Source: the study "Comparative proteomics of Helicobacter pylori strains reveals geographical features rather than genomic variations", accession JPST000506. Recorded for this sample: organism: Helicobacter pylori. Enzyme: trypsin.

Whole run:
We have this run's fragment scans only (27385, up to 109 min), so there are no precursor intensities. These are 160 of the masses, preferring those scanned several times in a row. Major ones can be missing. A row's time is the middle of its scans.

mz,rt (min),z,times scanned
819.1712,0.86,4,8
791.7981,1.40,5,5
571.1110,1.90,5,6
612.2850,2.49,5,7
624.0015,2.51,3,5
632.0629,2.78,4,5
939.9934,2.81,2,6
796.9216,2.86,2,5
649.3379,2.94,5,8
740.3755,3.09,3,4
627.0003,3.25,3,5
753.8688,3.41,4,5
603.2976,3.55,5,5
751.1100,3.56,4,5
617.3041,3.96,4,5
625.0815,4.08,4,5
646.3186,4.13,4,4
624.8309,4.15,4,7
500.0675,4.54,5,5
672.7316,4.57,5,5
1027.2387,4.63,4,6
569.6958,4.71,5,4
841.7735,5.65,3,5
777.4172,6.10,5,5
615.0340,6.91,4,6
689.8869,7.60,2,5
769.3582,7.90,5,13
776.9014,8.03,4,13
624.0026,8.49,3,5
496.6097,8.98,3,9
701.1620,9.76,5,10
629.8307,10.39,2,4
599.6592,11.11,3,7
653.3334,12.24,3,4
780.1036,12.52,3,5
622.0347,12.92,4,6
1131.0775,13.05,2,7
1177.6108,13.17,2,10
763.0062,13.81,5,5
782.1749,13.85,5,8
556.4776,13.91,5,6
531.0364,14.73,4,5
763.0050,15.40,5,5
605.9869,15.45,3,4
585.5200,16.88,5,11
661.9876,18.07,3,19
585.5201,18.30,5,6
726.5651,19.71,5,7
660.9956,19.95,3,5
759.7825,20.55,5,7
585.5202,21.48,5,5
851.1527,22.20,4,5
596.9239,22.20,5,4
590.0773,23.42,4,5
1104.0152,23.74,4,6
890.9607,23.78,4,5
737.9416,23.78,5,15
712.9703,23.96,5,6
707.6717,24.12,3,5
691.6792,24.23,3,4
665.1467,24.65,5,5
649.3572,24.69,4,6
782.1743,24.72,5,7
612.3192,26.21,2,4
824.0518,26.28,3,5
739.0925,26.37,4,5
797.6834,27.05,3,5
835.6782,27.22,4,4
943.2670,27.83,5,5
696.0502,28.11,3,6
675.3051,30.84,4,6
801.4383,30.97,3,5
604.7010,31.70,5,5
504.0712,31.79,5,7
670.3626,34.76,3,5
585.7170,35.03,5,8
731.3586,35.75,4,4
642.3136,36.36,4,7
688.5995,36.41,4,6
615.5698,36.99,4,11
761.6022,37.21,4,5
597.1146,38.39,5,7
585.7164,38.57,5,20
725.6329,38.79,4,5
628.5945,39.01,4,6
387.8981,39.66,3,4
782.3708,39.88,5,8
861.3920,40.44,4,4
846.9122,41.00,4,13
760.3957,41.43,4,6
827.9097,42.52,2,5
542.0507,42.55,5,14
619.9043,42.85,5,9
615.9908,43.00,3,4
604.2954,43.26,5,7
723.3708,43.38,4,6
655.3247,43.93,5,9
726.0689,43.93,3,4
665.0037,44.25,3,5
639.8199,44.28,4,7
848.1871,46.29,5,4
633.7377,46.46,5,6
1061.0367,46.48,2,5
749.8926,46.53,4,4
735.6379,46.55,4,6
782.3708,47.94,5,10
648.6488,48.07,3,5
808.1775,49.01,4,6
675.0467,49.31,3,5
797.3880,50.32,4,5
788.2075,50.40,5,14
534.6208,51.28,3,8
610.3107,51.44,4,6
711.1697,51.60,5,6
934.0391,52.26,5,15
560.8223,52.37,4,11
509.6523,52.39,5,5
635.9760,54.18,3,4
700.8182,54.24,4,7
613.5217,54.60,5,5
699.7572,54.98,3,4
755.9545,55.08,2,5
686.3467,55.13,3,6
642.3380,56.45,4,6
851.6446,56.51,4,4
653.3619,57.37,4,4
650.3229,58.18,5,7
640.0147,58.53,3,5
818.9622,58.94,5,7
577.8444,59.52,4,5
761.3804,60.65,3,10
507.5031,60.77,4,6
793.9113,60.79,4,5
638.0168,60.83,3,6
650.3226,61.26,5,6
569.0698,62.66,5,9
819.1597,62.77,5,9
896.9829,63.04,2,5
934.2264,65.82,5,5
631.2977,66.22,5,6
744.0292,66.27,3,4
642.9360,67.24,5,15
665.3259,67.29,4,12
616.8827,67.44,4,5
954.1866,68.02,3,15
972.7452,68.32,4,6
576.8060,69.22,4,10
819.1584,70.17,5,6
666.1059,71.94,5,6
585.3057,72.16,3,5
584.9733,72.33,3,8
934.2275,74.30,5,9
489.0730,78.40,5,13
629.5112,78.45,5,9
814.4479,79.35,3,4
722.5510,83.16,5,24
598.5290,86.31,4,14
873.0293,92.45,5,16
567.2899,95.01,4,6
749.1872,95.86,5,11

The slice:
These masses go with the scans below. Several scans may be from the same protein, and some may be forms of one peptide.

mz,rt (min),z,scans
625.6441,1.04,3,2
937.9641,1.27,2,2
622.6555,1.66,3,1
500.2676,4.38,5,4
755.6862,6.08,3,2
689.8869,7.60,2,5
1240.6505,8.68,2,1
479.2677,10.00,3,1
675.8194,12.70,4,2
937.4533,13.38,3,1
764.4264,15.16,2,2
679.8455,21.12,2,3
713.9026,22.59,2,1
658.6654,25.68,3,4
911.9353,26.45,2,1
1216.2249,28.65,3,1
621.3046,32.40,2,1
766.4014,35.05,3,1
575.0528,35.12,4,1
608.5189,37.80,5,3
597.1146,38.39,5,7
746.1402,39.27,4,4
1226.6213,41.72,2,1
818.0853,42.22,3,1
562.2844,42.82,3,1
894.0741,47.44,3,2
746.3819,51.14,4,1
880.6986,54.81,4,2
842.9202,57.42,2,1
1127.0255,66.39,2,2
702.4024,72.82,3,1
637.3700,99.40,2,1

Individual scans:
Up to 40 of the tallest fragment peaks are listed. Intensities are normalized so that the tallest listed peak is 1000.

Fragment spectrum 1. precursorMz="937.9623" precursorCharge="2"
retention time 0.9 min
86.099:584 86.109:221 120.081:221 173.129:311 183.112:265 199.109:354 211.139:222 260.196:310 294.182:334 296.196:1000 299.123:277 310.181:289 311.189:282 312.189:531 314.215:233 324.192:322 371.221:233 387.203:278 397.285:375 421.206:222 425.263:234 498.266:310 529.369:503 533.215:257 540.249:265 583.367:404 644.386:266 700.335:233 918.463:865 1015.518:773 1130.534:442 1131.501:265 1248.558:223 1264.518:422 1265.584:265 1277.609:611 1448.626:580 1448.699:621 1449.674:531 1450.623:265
Interpreted peaks: 260.196 is y2 +LK, 529.369 is y5 +GVI, 644.386 is y6 +D, 918.463 is y9 +GC(+57.02)G, 1450.623 is y12 +WC(+57.02)W, 211.139 is b2 +IP, 312.189 is b3 +T, 294.182 is b3-H2O, 498.266 is internal PTLW, 86.099 is imm(L/I)
Ranking:
  IPTLWC(+57.02)WGC(+57.02)GDGVILK (probable, 90%)
Source protein: OorB subunit of 2-oxoglutarate:acceptor oxidoreductase (oorB, O68229)

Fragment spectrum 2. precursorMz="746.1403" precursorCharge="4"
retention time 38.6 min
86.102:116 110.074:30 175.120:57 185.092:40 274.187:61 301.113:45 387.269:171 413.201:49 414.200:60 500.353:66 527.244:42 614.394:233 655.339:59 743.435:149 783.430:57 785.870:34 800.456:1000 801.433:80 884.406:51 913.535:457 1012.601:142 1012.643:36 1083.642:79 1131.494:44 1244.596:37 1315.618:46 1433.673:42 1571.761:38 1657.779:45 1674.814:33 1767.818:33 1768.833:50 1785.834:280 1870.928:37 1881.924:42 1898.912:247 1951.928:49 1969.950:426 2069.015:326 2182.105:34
Interpreted peaks: 175.120 is y1 +R, 274.187 is y2 +V, 387.269 is y3 +L, 500.353 is y4 +I, 614.394 is y5 +N, 743.435 is y6 +E, 800.456 is y7 +G, 913.535 is y8 +I, 1012.601 is y9 +V, 1083.642 is y10 +A, 185.092 is b2 +SP, 413.201 is b4 +LD, 527.244 is b5 +N, 655.339 is b6 +K, 1433.673 is b12, 785.870 is b13++ +H, 1657.779 is b14 +S, 1785.834 is b15 +Q, 1898.912 is b16 +I, 1969.950 is b17 +A, 2069.015 is b18 +V, 2182.105 is b19 +I, 783.430 is y7-NH3, 1767.818 is b15-H2O, 1768.833 is b15-NH3, 884.406 is b15-H2O++, 1951.928 is b17-H2O, 1870.928 is a16, 301.113 is internal GEN
Ranking:
  SPLDNKPFEEYLHSQIAVIGENILVR (secure, 99%)
Source protein: Elongation factor Ts (tsf, A0AB37V111)

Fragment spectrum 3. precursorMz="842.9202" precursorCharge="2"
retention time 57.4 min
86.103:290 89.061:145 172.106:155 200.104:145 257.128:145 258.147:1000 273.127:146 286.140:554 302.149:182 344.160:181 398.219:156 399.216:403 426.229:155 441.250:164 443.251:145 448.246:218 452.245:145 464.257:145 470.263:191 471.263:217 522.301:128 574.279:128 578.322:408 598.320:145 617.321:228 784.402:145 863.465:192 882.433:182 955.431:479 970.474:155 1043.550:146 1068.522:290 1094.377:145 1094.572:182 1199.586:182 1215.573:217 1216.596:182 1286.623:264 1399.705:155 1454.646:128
Interpreted peaks: 955.431 is y8, 1068.522 is y9 +L, 1215.573 is y10 +F, 1286.623 is y11 +A, 1399.705 is y12 +L, 286.140 is b2 +(+57.02)-DI, 399.216 is b3 +L, 470.263 is b4 +A, 617.321 is b5 +F, 1216.596 is b10, 452.245 is b4-H2O, 970.474 is b8-H2O
Ranking:
  (+57.02)-DILAFLEEVENHAK (outside chance, 20%)
  D(+57.02)ILAFLEEVENHAK (outside chance, 15%)
  anything else (favoured, 65%)
Positional isomers that this scan does not fully resolve.
Source protein: DNA gyrase subunit B (gyrB, P55992), if the peptide is right

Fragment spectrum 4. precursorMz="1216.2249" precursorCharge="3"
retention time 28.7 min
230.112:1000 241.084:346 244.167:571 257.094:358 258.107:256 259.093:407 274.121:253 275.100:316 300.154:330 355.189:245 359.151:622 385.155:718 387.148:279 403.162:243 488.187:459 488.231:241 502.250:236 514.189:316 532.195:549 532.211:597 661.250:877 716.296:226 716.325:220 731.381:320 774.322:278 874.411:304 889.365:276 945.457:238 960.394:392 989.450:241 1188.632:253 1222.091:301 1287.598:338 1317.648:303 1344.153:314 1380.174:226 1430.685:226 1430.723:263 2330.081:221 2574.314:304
Interpreted peaks: 244.167 is y2 +PK, 502.250 is y4 +EE, 731.381 is y6 +TK, 1188.632 is y10, 1317.648 is y11 +E, 1430.723 is y12 +L, 1222.091 is y22++, 1287.598 is y23++ +M, 1344.153 is y24++ +L, 403.162 is b3 +(+42.01)-MTQ, 532.211 is b4 +E, 661.250 is b5 +E, 774.322 is b6 +L, 889.365 is b7 +D, 960.394 is b8 +A, 2330.081 is b21, 257.094 is b2-H2O, 385.155 is b3-H2O, 514.189 is b4-H2O, 230.112 is internal TQ, 258.107 is internal QE, 259.093 is internal EE, 300.154 is internal LDA, 387.148 is internal QEE, 488.231 is internal KEET
Ranking:
  (+42.01)-MTQEELDALMNGGDLENLEALEAKEETKEEPK (probable, 90%)
Source protein: Chemotaxis protein (HG562_00790, A0AAE7PHN8)

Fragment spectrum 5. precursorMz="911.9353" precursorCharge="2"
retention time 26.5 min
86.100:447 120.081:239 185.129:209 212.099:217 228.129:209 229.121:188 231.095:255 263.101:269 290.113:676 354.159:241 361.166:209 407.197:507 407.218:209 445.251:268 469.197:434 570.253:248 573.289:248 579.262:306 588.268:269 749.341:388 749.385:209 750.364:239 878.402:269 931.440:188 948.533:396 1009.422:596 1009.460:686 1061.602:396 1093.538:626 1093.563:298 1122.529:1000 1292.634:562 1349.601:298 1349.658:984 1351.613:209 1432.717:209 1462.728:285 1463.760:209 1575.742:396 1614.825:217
Interpreted peaks: 579.262 is y5, 878.402 is y8 +EGI, 1009.460 is y9 +M, 1122.529 is y10 +L, 1292.634 is y12 +GL, 1349.658 is y13 +G, 1462.728 is y14 +L, 290.113 is b3 +SAM
Ranking:
  SAMALGGLLMEGIGDTMR (probable, 90%)
Source protein: 4-hydroxy-3-methylbut-2-en-1-yl diphosphate synthase (flavodoxin) (ispG, Q9ZLL0)

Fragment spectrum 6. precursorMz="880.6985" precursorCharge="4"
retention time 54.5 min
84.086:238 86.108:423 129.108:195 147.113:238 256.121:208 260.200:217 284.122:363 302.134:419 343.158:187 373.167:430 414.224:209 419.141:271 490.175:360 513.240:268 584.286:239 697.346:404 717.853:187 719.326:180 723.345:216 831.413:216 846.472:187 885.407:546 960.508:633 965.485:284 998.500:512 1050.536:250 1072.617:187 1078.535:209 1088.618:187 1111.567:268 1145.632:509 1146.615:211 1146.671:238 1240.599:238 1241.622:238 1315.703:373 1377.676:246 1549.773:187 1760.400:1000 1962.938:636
Interpreted peaks: 147.113 is y1 +K, 260.200 is y2 +L, 846.472 is y7, 960.508 is y8 +N, 1088.618 is y9 +K, 1145.632 is y10 +G, 302.134 is b3 +DSV, 373.167 is b4 +A, 885.407 is b8, 998.500 is b9 +L, 1111.567 is b10 +I, 1240.599 is b11 +E, 1377.676 is b12 +H, 717.853 is b13++ +G, 831.413 is b15++ +IN, 1962.938 is b18 +SVD, 284.122 is b3-H2O, 1760.400 is precursor++, 343.158 is internal NDL, 513.240 is internal LDHF
Ranking:
  DSVALDHFLIEHGINSVDIEGIGKNDLMNLLK (secure, 99%)
Source protein: DNA gyrase subunit B (gyrB, P55992)

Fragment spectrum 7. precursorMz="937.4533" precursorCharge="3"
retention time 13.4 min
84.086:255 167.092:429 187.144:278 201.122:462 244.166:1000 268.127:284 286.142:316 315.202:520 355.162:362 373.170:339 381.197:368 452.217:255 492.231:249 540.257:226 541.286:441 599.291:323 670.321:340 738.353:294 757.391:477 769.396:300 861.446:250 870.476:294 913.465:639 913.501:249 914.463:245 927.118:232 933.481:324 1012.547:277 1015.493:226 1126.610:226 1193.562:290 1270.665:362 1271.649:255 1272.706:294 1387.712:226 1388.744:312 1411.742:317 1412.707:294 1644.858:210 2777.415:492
Interpreted peaks: none
Ranking: unassigned

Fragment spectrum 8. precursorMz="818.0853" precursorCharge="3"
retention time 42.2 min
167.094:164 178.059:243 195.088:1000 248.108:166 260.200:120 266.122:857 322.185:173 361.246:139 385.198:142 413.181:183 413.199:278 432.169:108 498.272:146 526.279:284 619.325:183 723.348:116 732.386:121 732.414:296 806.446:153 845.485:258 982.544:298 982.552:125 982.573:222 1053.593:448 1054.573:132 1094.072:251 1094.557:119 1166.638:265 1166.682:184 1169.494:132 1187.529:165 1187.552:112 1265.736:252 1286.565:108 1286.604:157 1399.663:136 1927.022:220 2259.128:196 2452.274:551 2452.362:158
Interpreted peaks: 260.200 is y2 +LK, 361.246 is y3 +T, 619.325 is y5 +EE, 732.414 is y6 +L, 845.485 is y7 +L, 982.552 is y8 +H, 1053.593 is y9 +A, 1166.682 is y10 +I, 1265.736 is y11 +V, 1927.022 is y17, 1094.072 is y19++ +FL, 195.088 is b2 +GH, 266.122 is b3 +A, 413.199 is b4 +F, 526.279 is b5 +L, 1187.529 is b11, 1286.604 is b12 +V, 1399.663 is b13 +I, 723.348 is b7-H2O, 167.094 is a2, 385.198 is a4, 2452.274 is precursor, 322.185 is internal IAH, 432.169 is internal SQTD
Ranking:
  GHAFLSQTDTEVIAHLLEETLK (secure, 99%)
Source protein: Glutamine--fructose-6-phosphate aminotransferase [isomerizing] (glmS, O26060)

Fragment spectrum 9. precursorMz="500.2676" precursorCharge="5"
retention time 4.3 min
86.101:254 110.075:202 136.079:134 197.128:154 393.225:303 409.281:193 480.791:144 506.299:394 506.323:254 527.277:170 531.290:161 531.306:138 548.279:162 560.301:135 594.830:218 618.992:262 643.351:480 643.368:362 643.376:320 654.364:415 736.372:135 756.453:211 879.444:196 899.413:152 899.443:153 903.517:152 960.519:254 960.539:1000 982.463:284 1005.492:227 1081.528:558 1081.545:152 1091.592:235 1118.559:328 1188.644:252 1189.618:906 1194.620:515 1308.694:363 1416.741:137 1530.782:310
Interpreted peaks: none
Ranking: unknown

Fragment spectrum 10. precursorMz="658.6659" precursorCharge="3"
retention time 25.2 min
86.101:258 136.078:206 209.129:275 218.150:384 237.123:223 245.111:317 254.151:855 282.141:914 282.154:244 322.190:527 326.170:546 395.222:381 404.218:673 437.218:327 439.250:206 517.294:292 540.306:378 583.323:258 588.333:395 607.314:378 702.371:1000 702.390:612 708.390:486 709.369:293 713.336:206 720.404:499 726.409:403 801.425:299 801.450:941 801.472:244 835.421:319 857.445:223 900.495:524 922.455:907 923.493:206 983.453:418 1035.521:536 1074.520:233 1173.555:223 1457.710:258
Interpreted peaks: 218.150 is y2 +AK, 404.218 is y4 +GE, 517.294 is y5 +L, 588.333 is y6 +A, 702.371 is y7 +N, 801.450 is y8 +V, 540.306 is b5, 726.409 is b7 +SV, 857.445 is b8 +M, 1173.555 is b11 +GC(+57.02)V, 1457.710 is b14 +VNA, 708.390 is b7-H2O, 326.170 is internal PLD
Ranking:
  TPLDISVMGC(+57.02)VVNALGEAK (secure, 99%)
Source protein: 4-hydroxy-3-methylbut-2-en-1-yl diphosphate synthase (flavodoxin) (ispG, Q9ZLL0)

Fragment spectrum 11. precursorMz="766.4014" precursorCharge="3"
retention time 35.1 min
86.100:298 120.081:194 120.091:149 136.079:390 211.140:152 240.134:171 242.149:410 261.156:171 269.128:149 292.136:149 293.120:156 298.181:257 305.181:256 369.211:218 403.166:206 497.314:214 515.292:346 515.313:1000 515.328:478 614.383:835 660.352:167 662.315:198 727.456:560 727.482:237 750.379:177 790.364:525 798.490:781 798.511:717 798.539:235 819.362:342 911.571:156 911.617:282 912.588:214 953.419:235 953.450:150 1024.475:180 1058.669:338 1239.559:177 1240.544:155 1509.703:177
Interpreted peaks: 305.181 is y3 +SAK, 515.313 is y5 +PL, 614.383 is y6 +V, 727.482 is y7 +L, 798.511 is y8 +A, 1058.669 is y10 +FL, 242.149 is b2 +LQ, 662.315 is b5 +EYQ, 790.364 is b6 +Q, 953.450 is b7 +Y, 1024.475 is b8 +A, 1239.559 is b10 +SQ, 497.314 is y5-H2O, 369.211 is internal PLSA, 120.081 is imm(F)
Ranking:
  LQEYQQYASQFLALVPLSAK (secure, 99%)
Source protein: GTPase Era (era, A0A7K1P1T8)

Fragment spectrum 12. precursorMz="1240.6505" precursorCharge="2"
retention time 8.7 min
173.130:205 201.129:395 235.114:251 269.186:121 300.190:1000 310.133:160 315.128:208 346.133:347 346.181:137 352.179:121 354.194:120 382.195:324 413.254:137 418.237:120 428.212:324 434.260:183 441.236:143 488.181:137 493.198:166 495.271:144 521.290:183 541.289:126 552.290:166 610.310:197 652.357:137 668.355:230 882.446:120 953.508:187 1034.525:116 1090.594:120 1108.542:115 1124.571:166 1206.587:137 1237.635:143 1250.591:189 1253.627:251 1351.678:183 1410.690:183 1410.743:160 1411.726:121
Interpreted peaks: 434.260 is y4, 521.290 is y5 +S, 668.355 is y6 +F, 1253.627 is y12, 300.190 is b3 +SLV, 173.130 is a2, 495.271 is internal PFHL, 552.290 is internal PFHLG
Ranking:
  SLVIYPFHLGVTEAGNLFSSSIK picked at isotope +1 (uncertain, 45%)
  SLVIYPFHLGVTEAGN(+0.98)LFSSSIK (outside chance, 15%)
  anything else (uncertain, 40%)
A deamidated peptide is hard to tell from a heavier isotope of the unmodified one.
Source protein: a variant or close relative of 4-hydroxy-3-methylbut-2-en-1-yl diphosphate synthase (flavodoxin) (ispG, Q9ZLL0), if the peptide is right

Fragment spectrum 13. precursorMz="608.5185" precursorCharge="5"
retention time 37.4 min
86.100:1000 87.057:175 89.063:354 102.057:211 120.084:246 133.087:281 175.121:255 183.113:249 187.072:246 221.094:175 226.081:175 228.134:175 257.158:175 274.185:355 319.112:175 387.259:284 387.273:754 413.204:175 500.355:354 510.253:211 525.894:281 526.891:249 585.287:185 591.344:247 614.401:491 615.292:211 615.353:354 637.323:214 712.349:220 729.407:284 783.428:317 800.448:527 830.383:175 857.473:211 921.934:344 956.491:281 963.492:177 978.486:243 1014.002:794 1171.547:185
Interpreted peaks: 175.121 is y1 +R, 274.185 is y2 +V, 387.273 is y3 +L, 500.355 is y4 +I, 614.401 is y5 +N, 800.448 is y7 +GE, 712.349 is b6, 956.491 is b8 +PF, 921.934 is b15++, 978.486 is b16++ +I, 1014.002 is b17++ +A, 257.158 is y2-NH3, 783.428 is y7-NH3, 187.072 is internal GE, 228.134 is internal NI, 87.057 is imm(N)
Ranking:
  (+57.02)-SPLDNKPFEEYLHSQIAVIGENILVR (outside chance, 35%)
  anything else (favoured, 65%)
Source protein: Elongation factor Ts (tsf, A0AB37V111), if the peptide is right

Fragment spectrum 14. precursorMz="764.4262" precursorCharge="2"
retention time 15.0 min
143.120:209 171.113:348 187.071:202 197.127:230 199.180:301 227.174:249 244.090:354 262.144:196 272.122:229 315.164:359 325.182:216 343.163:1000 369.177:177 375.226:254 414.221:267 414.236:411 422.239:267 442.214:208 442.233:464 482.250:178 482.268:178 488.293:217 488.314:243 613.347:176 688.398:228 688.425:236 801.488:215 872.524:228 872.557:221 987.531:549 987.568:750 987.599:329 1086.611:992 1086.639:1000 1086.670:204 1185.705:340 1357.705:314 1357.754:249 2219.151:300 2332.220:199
Interpreted peaks: 262.144 is y2 +DK, 375.226 is y3 +I, 488.314 is y4 +I, 688.425 is y6 +SI, 872.557 is y8 +AL, 987.568 is y9 +D, 1086.639 is y10 +V, 1185.705 is y11 +V, 1357.754 is y13 +GD, 171.113 is b2 +VA, 343.163 is b4 +GD, 442.233 is b5 +V, 143.120 is a2, 414.236 is a5, 187.071 is internal DA, 199.180 is internal II-CO, 227.174 is internal II, 272.122 is internal GDV
Ranking:
  VAGDVVDALSIIIDK (secure, 99%)
Source protein: Elongation factor 4 (lepA, O25122)

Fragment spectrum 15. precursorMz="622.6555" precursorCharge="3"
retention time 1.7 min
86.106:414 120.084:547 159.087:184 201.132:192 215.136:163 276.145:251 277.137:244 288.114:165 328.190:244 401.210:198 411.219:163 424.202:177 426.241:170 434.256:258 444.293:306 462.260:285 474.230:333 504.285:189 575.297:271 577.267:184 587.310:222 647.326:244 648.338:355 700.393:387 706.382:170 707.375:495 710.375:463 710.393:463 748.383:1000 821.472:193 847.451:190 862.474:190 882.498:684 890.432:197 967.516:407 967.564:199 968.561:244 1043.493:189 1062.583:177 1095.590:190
Interpreted peaks: 434.256 is y4, 1095.590 is y10, 328.190 is b3 +DVL, 647.326 is y12-NH3++, 120.084 is imm(F)
Ranking:
  DVLEVSQLSFNSILSSK (uncertain, 60%)
  anything else (uncertain, 40%)
Source protein: Outer membrane efflux protein (HPATCC43504_00042, A0AAD1G2Z6), if the peptide is right

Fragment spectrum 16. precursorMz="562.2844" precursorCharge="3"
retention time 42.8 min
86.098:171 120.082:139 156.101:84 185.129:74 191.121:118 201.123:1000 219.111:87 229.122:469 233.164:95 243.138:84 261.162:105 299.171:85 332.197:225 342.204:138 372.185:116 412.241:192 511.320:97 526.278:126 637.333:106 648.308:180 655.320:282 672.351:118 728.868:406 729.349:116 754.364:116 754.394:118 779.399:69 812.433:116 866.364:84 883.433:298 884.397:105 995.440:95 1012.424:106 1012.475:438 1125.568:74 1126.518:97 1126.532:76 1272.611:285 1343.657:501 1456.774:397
Interpreted peaks: 412.241 is y3 +H(+57.02)AK, 526.278 is y4 +N, 655.320 is y5 +E, 754.394 is y6 +V, 883.433 is y7 +E, 1012.475 is y8 +E, 1125.568 is y9 +L, 1272.611 is y10 +F, 1343.657 is y11 +A, 1456.774 is y12 +L, 728.868 is y12++, 229.122 is b2 +DI, 342.204 is b3 +L, 995.440 is y8-NH3, 201.123 is a2, 185.129 is internal LA, 233.164 is internal FL-CO, 243.138 is internal LE, 261.162 is internal FL, 332.197 is internal LAF, 86.098 is imm(L/I), 120.082 is imm(F)
Ranking:
  DILAFLEEVENH(+57.02)AK (favoured, 65%)
  DILAFLEEVENHAK(+57.02) (outside chance, 5%)
  anything else (outside chance, 30%)
Positional isomers that this scan does not fully resolve.
Source protein: DNA gyrase subunit B (gyrB, P55992), if the peptide is right

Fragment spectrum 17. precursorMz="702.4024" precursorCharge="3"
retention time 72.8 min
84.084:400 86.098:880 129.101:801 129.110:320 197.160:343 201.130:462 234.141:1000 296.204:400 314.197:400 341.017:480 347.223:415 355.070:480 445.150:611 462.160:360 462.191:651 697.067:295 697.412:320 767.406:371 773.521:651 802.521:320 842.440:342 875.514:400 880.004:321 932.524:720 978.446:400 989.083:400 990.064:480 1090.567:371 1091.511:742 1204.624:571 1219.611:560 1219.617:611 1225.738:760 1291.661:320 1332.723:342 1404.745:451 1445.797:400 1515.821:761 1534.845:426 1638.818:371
Interpreted peaks: 234.141 is y2 +SK, 347.223 is y3 +I, 773.521 is y7, 932.524 is y16++, 989.083 is y17++ +L, 1219.617 is b10, 1332.723 is b11 +I, 1445.797 is b12 +L, 880.004 is b15++ +SLL, 129.101 is y1-H2O, 1515.821 is b13-NH3, 86.098 is imm(L/I)
Ranking:
  KLDLTRAEYEILSLLISK (probable, 90%)
Source protein: Transcriptional regulatory protein ArsR (arsR, O24973)

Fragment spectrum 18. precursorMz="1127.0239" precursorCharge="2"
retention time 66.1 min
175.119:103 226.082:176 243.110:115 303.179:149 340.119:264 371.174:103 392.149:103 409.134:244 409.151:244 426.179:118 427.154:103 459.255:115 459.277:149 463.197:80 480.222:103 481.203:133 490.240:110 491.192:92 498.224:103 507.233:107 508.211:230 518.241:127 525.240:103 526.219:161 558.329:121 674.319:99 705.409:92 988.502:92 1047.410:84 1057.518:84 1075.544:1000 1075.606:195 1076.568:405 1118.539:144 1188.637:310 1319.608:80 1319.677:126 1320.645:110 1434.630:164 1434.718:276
Interpreted peaks: 175.119 is y1 +R, 303.179 is y3 +AG, 558.329 is y6 +VGV, 705.409 is y7 +F, 1188.637 is y11, 1319.677 is y12 +M, 1434.718 is y13 +D, 243.110 is b2 +QN, 226.082 is b2-NH3, 340.119 is b3-NH3, 426.179 is b4-H2O, 427.154 is b4-NH3, 525.240 is b5-H2O, 526.219 is b5-NH3, 1047.410 is b9-H2O, 1118.539 is precursor-NH3++, 371.174 is internal PSW, 518.241 is internal PSWF
Ranking:
  QNNSVFEDMIPSWFVGVAGR (probable, 90%)
Source protein: Outer membrane efflux protein (HPATCC43504_00042, A0AAD1G2Z6)

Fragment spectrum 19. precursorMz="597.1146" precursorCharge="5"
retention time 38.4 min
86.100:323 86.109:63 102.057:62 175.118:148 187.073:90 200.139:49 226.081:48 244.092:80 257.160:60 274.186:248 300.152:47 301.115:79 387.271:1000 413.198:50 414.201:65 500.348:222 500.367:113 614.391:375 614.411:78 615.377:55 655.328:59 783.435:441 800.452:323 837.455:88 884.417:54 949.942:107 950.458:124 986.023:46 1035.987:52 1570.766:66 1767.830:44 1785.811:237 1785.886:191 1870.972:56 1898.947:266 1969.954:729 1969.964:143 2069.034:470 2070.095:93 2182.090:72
The same neutral mass as scan 2, at another charge and at about the same time. The peaks in common include scan 2's b18, b19, y1, y2, y3, y4, y5 and y7.
Interpreted peaks: 175.118 is y1 +R, 274.186 is y2 +V, 387.271 is y3 +L, 500.348 is y4 +I, 614.391 is y5 +N, 800.452 is y7 +GE, 413.198 is b4, 655.328 is b6 +NK, 1570.766 is b13, 1785.811 is b15 +SQ, 1898.947 is b16 +I, 1969.964 is b17 +A, 2069.034 is b18 +V, 2182.090 is b19 +I, 257.160 is y2-NH3, 783.435 is y7-NH3, 1767.830 is b15-H2O, 884.417 is b15-H2O++, 226.081 is internal EN-H2O, 244.092 is internal EN, 300.152 is internal IGE, 301.115 is internal GEN
Ranking:
  SPLDNKPFEEYLHSQIAVIGENILVR (probable, 90%)
Source protein: Elongation factor Ts (tsf, A0AB37V111)

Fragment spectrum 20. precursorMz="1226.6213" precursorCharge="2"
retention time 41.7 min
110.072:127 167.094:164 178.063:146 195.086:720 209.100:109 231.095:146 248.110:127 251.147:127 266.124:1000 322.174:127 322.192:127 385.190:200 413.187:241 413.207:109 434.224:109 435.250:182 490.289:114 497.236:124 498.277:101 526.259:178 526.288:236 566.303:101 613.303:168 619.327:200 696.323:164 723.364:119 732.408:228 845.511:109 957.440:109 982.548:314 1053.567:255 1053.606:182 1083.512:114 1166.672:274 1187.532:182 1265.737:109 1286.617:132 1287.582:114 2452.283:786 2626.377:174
The same neutral mass as scan 8, in a different charge state. The peaks in common include that scan's b11, b12, y5, y6, y8, y9, y10 and y11.
Interpreted peaks: 490.289 is y4, 619.327 is y5 +E, 732.408 is y6 +L, 845.511 is y7 +L, 982.548 is y8 +H, 1053.606 is y9 +A, 1166.672 is y10 +I, 1265.737 is y11 +V, 195.086 is b2 +GH, 266.124 is b3 +A, 413.187 is b4 +F, 526.288 is b5 +L, 613.303 is b6 +S, 957.440 is b9 +QTD, 1187.532 is b11 +TE, 1286.617 is b12 +V, 248.110 is b3-H2O, 723.364 is b7-H2O, 167.094 is a2, 498.277 is a5, 209.100 is internal HA, 231.095 is internal TE, 251.147 is internal HL, 110.072 is imm(H)
Ranking:
  GHAFLSQTDTEVIAHLLEETLK (secure, 99%)
Source protein: Glutamine--fructose-6-phosphate aminotransferase [isomerizing] (glmS, O26060)

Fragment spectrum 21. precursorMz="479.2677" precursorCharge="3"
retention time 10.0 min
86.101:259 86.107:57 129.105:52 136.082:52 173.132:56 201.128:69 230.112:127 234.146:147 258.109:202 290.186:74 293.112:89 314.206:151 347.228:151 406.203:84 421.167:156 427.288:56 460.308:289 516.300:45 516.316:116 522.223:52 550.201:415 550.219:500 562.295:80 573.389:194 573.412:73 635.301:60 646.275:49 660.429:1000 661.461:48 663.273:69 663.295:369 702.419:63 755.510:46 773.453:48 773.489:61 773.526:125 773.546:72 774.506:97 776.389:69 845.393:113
Against scan 17, the neutral mass is about 669.40 Da lighter. The peaks in common include scan 17's y2, y3 and y7. Moved by the same mass: that scan's b10 to 550.219 (b4 here), b12 to 776.389 (b6 here).
Interpreted peaks: 234.146 is y2 +SK, 347.228 is y3 +I, 460.308 is y4 +L, 573.389 is y5 +L, 660.429 is y6 +S, 773.526 is y7 +L, 258.109 is b2 +(+57.02)-AE, 421.167 is b3 +Y, 550.219 is b4 +E, 663.295 is b5 +I, 776.389 is b6 +L, 755.510 is y7-H2O, 845.393 is b7-H2O, 230.112 is a2, 522.223 is a4, 635.301 is a5, 293.112 is internal EY, 314.206 is internal ILS
Ranking:
  (+57.02)-AEYEILSLLISK (favoured, 70%)
  anything else (outside chance, 30%)
Source protein: Transcriptional regulatory protein ArsR (arsR, O24973), if the peptide is right

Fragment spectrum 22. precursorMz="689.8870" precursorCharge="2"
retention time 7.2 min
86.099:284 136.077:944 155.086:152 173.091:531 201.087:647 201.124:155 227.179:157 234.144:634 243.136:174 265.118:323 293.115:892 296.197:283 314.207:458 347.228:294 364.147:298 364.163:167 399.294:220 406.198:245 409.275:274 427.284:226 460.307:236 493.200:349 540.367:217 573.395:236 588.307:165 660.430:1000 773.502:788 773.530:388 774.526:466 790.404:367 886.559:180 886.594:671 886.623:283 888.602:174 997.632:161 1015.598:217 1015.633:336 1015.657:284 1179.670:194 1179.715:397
Compared with scan 17, the neutral mass is about 726.43 Da lighter. Recurring here: scan 17's y2, y3 and y7. Shifted by that mass: scan 17's b10 to 493.200 (b4 here).
Interpreted peaks: 234.144 is y2 +SK, 347.228 is y3 +I, 460.307 is y4 +L, 573.395 is y5 +L, 660.430 is y6 +S, 773.502 is y7 +L, 886.594 is y8 +I, 1015.633 is y9 +E, 201.087 is b2 +AE, 364.147 is b3 +Y, 493.200 is b4 +E, 997.632 is y9-H2O, 173.091 is a2, 201.124 is internal LS, 296.197 is internal ILS-H2O, 314.207 is internal ILS, 406.198 is internal YEI, 86.099 is imm(L/I), 136.077 is imm(Y)
Ranking:
  AEYEILSLLISK (secure, 99%)
Source protein: Transcriptional regulatory protein ArsR (arsR, O24973)

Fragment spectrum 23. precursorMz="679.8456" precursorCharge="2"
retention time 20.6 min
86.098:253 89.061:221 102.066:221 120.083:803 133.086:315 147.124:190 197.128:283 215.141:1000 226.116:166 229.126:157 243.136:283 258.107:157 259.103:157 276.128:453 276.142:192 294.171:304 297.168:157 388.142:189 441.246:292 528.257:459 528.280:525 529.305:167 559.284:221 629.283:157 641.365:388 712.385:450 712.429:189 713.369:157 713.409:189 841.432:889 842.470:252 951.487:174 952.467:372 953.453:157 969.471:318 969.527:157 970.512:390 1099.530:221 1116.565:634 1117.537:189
Interpreted peaks: 441.246 is y3 +FFK, 528.280 is y4 +S, 641.365 is y5 +L, 841.432 is y7 +EA, 1116.565 is y9 +FQ, 243.136 is b2 +EI, 951.487 is y8-H2O, 952.467 is y8-NH3, 1099.530 is y9-NH3, 629.283 is b5-H2O, 215.141 is a2, 258.107 is internal QE, 86.098 is imm(L/I), 120.083 is imm(F)
Ranking:
  EIFQEALSFFK (secure, 99%)
Source protein: Tetratricopeptide repeat protein (BB406_07560, A0AAE5U7Y0)

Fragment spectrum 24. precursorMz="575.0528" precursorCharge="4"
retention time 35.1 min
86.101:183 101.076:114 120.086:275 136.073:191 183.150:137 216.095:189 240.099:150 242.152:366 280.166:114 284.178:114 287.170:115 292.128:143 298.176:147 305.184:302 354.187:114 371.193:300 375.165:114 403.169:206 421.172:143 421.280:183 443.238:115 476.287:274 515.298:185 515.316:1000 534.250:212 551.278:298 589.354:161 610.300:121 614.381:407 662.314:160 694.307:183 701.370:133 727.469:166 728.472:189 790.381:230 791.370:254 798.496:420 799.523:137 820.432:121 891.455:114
The same neutral mass as scan 11, at another charge and at about the same time. Recurring here: scan 11's b2, b5, b6, y3, y5, y6, y7 and y8.
Interpreted peaks: 305.184 is y3 +SAK, 515.316 is y5 +PL, 614.381 is y6 +V, 727.469 is y7 +L, 798.496 is y8 +A, 242.152 is b2 +LQ, 371.193 is b3 +E, 534.250 is b4 +Y, 662.314 is b5 +Q, 790.381 is b6 +Q, 287.170 is y3-H2O, 280.166 is internal PLS-H2O, 292.128 is internal YQ, 298.176 is internal PLS, 421.172 is internal QEY, 136.073 is imm(Y)
Ranking:
  LQEYQQYASQFLALVPLSAK (secure, 99%)
Source protein: GTPase Era (era, A0A7K1P1T8)

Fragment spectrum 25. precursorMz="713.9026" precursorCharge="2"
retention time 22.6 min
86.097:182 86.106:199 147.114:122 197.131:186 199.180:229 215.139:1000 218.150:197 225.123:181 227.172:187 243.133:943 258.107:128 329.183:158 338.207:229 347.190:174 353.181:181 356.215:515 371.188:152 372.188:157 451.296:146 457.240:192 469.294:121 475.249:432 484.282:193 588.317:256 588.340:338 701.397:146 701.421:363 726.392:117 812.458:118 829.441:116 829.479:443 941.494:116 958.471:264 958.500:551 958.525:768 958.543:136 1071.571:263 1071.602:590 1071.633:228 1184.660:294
Interpreted peaks: 147.114 is y1 +K, 218.150 is y2 +A, 347.190 is y3 +E, 475.249 is y4 +Q, 588.340 is y5 +L, 701.421 is y6 +I, 829.479 is y7 +Q, 958.525 is y8 +E, 1071.602 is y9 +L, 243.133 is b2 +EL, 356.215 is b3 +L, 469.294 is b4 +L, 726.392 is b6 +EQ, 329.183 is y3-H2O, 457.240 is y4-H2O, 812.458 is y7-NH3, 941.494 is y8-NH3, 225.123 is b2-H2O, 338.207 is b3-H2O, 451.296 is b4-H2O, 215.139 is a2, 258.107 is internal EQ, 86.097 is imm(L/I)
Ranking:
  ELLLEQILQEAK (secure, 99%)
Source protein: DNA 3'-5' helicase (F7218_02680, A0A7K1NZC2)

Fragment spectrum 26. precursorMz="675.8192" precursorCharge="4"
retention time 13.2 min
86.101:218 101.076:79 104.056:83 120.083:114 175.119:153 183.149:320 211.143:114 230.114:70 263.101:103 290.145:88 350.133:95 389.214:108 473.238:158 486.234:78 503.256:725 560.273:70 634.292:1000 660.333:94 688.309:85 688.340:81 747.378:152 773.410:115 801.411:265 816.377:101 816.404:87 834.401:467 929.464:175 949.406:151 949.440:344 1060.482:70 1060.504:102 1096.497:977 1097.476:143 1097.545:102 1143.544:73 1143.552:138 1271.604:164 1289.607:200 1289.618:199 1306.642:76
Interpreted peaks: none
Ranking: no reliable match

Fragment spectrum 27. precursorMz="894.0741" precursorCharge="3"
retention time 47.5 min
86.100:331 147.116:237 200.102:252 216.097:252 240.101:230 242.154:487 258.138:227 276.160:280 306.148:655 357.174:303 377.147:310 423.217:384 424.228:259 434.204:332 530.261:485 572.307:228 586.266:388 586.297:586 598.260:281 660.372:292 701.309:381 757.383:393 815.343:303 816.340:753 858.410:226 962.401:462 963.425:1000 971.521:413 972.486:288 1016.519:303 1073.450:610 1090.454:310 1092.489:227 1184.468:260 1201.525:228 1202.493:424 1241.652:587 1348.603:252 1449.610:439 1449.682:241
Interpreted peaks: 276.160 is y2 +EK, 423.217 is y3 +F, 586.297 is y4 +Y, 701.309 is y5 +D, 816.340 is y6 +D, 963.425 is y7 +F, 1449.610 is y11, 242.154 is b2 +LQ, 660.372 is b6, 1073.450 is y8-H2O, 1201.525 is y9-H2O, 1202.493 is y9-NH3, 530.261 is b5-NH3, 216.097 is internal QS, 434.204 is internal QSAF
Ranking:
  LQSAFLENLSQTEQQFDDYFEK (probable, 90%)
Source protein: Uncharacterized protein (AM496_02475, A0ABD4B6M5)

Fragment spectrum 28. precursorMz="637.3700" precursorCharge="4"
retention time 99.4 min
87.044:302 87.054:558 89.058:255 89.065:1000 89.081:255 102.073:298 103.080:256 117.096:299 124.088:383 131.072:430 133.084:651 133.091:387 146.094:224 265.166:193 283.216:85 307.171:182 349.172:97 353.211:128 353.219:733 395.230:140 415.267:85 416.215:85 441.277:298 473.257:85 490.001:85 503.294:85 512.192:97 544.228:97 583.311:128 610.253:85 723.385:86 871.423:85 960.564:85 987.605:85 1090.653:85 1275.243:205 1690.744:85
Interpreted peaks: none
Ranking: no confident match

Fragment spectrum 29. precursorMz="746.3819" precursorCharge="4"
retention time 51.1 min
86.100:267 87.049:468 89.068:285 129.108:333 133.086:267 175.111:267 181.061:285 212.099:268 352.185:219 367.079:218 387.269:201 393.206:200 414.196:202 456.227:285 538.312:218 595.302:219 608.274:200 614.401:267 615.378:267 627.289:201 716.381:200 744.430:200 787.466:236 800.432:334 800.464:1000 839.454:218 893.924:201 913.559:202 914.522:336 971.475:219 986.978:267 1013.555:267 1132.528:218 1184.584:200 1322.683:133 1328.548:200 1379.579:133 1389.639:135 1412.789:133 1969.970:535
Interpreted peaks: 387.269 is y3 +LVR, 615.378 is y5 +N(+0.98)I, 914.522 is y8 +IGE, 1412.789 is y13, 1969.970 is b17, 1184.584 is b21++
Ranking:
  SPLDNKPFEEYLHSQIAVIGEN(+0.98)ILVR (outside chance, 25%)
  SPLDN(+0.98)KPFEEYLHSQIAVIGENILVR (outside chance, 10%)
  SPLDNKPFEEYLHSQ(+0.98)IAVIGENILVR (outside chance, 5%)
  anything else (uncertain, 60%)
Positional isomers that this scan does not fully resolve.
Source protein: Elongation factor Ts (tsf, A0AB37V111), if the peptide is right

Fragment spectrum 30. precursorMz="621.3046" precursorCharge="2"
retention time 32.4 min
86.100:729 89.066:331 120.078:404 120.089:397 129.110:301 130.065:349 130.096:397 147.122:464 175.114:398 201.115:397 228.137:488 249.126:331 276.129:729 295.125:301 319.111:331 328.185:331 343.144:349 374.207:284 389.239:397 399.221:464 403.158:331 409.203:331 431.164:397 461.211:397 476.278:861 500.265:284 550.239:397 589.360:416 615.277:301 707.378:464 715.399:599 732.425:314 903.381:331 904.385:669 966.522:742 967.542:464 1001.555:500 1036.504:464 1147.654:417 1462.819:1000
Interpreted peaks: none
Ranking: unassigned

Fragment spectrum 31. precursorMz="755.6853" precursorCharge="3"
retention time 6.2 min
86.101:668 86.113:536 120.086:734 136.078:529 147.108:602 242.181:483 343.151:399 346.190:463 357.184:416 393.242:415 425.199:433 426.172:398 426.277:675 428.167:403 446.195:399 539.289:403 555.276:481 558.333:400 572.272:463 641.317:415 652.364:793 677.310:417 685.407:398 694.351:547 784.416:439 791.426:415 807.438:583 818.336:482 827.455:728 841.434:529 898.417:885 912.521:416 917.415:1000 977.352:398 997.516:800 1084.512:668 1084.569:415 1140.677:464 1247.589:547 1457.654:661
Interpreted peaks: 425.199 is y3 +YDK, 572.272 is y4 +F, 818.336 is y6 +MD, 917.415 is y7 +V, 1457.654 is y12, 136.078 is imm(Y)
Ranking:
  VMLTYSLPSNEIVMDFYDK (probable, 90%)
Source protein: Elongation factor 4 (lepA, O25122)

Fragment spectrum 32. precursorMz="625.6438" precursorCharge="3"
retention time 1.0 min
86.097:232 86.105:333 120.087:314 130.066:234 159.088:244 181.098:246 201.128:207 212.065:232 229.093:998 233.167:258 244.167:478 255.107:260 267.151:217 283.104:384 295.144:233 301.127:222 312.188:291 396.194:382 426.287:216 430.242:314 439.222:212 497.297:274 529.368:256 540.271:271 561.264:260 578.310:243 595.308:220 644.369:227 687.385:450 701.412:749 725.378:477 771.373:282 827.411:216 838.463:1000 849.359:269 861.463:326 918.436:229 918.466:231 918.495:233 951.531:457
Same neutral mass as scan 1, in a different charge state and at about the same time. Recurring here: scan 1's b3, y5 and y9.
Interpreted peaks: 529.368 is y5, 701.412 is y7 +GD, 918.466 is y9 +GC(+57.02), 312.188 is b3 +IPT, 771.373 is b6 +LWC(+57.02), 86.097 is imm(L/I), 159.088 is imm(W)
Ranking:
  IPTLWC(+57.02)WGC(+57.02)GDGVILK (probable, 90%)
Source protein: OorB subunit of 2-oxoglutarate:acceptor oxidoreductase (oorB, O68229)

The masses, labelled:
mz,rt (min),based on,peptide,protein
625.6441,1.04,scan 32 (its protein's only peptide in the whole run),IPTLWC(+57.02)WGC(+57.02)GDGVILK,oorB (rests on one peptide)
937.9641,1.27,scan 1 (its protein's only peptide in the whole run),IPTLWC(+57.02)WGC(+57.02)GDGVILK,oorB (rests on one peptide)
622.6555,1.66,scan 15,DVLEVSQLSFNSILSSK (uncertain),"Outer membrane efflux protein (A0AAD1G2Z6), if the peptide is right"
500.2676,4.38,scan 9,unlabelled,-
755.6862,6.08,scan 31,VMLTYSLPSNEIVMDFYDK,lepA
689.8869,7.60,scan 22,AEYEILSLLISK,arsR
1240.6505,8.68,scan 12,SLVIYPFHLGVTEAGNLFSSSIK picked at isotope +1 (only a guess),"a variant or close relative of ispG, if the peptide is right"
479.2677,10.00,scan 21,(+57.02)-AEYEILSLLISK (uncertain),"arsR, if the peptide is right"
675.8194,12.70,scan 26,unlabelled,-
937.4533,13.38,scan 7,unlabelled,-
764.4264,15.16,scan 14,VAGDVVDALSIIIDK,lepA
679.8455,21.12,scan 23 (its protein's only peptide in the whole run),EIFQEALSFFK,Tetratricopeptide repeat protein (A0AAE5U7Y0) (rests on one peptide)
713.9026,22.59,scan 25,ELLLEQILQEAK,DNA 3'-5' helicase (A0A7K1NZC2)
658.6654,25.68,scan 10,TPLDISVMGC(+57.02)VVNALGEAK,ispG
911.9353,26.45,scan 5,SAMALGGLLMEGIGDTMR,ispG
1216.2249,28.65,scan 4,(+42.01)-MTQEELDALMNGGDLENLEALEAKEETKEEPK,Chemotaxis protein (A0AAE7PHN8)
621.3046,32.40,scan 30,unlabelled,-
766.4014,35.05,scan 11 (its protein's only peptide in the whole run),LQEYQQYASQFLALVPLSAK,era (rests on one peptide)
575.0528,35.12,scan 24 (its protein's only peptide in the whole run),LQEYQQYASQFLALVPLSAK,era (rests on one peptide)
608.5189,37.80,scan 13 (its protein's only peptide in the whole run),(+57.02)-SPLDNKPFEEYLHSQIAVIGENILVR (only a guess),"tsf, if the peptide is right (rests on one peptide)"
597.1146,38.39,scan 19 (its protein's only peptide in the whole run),SPLDNKPFEEYLHSQIAVIGENILVR,tsf (rests on one peptide)
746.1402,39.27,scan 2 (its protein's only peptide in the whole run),SPLDNKPFEEYLHSQIAVIGENILVR,tsf (rests on one peptide)
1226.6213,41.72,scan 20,GHAFLSQTDTEVIAHLLEETLK,glmS
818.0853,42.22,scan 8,GHAFLSQTDTEVIAHLLEETLK,glmS
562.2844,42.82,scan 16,DILAFLEEVENH(+57.02)AK (uncertain),"gyrB, if the peptide is right"
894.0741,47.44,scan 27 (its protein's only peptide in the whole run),LQSAFLENLSQTEQQFDDYFEK,Uncharacterized protein (A0ABD4B6M5) (rests on one peptide)
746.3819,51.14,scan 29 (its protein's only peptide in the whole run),SPLDNKPFEEYLHSQIAVIGEN(+0.98)ILVR (only a guess),"tsf, if the peptide is right (rests on one peptide)"
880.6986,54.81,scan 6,DSVALDHFLIEHGINSVDIEGIGKNDLMNLLK,gyrB
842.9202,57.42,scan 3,(+57.02)-DILAFLEEVENHAK (only a guess),"gyrB, if the peptide is right"
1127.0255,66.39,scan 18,QNNSVFEDMIPSWFVGVAGR,Outer membrane efflux protein (A0AAD1G2Z6)
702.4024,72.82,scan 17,KLDLTRAEYEILSLLISK,arsR
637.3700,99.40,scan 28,unlabelled,-

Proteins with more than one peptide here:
- Scans 5 and 10: 2 peptides of 4-hydroxy-3-methylbut-2-en-1-yl diphosphate synthase (flavodoxin) (ispG, Q9ZLL0). These scans cover residues 214-231 and 290-308 of its 359 residues. Scan 12 may belong here too.
- Scans 14 and 31: 2 peptides of Elongation factor 4 (lepA, O25122). These scans cover residues 446-464 and 494-508 of its 602 residues.
- Scans 17 and 22: 2 peptides of Transcriptional regulatory protein ArsR (arsR, O24973). These scans cover residues 149-166 of its 225 residues. Scan 21 may belong here too.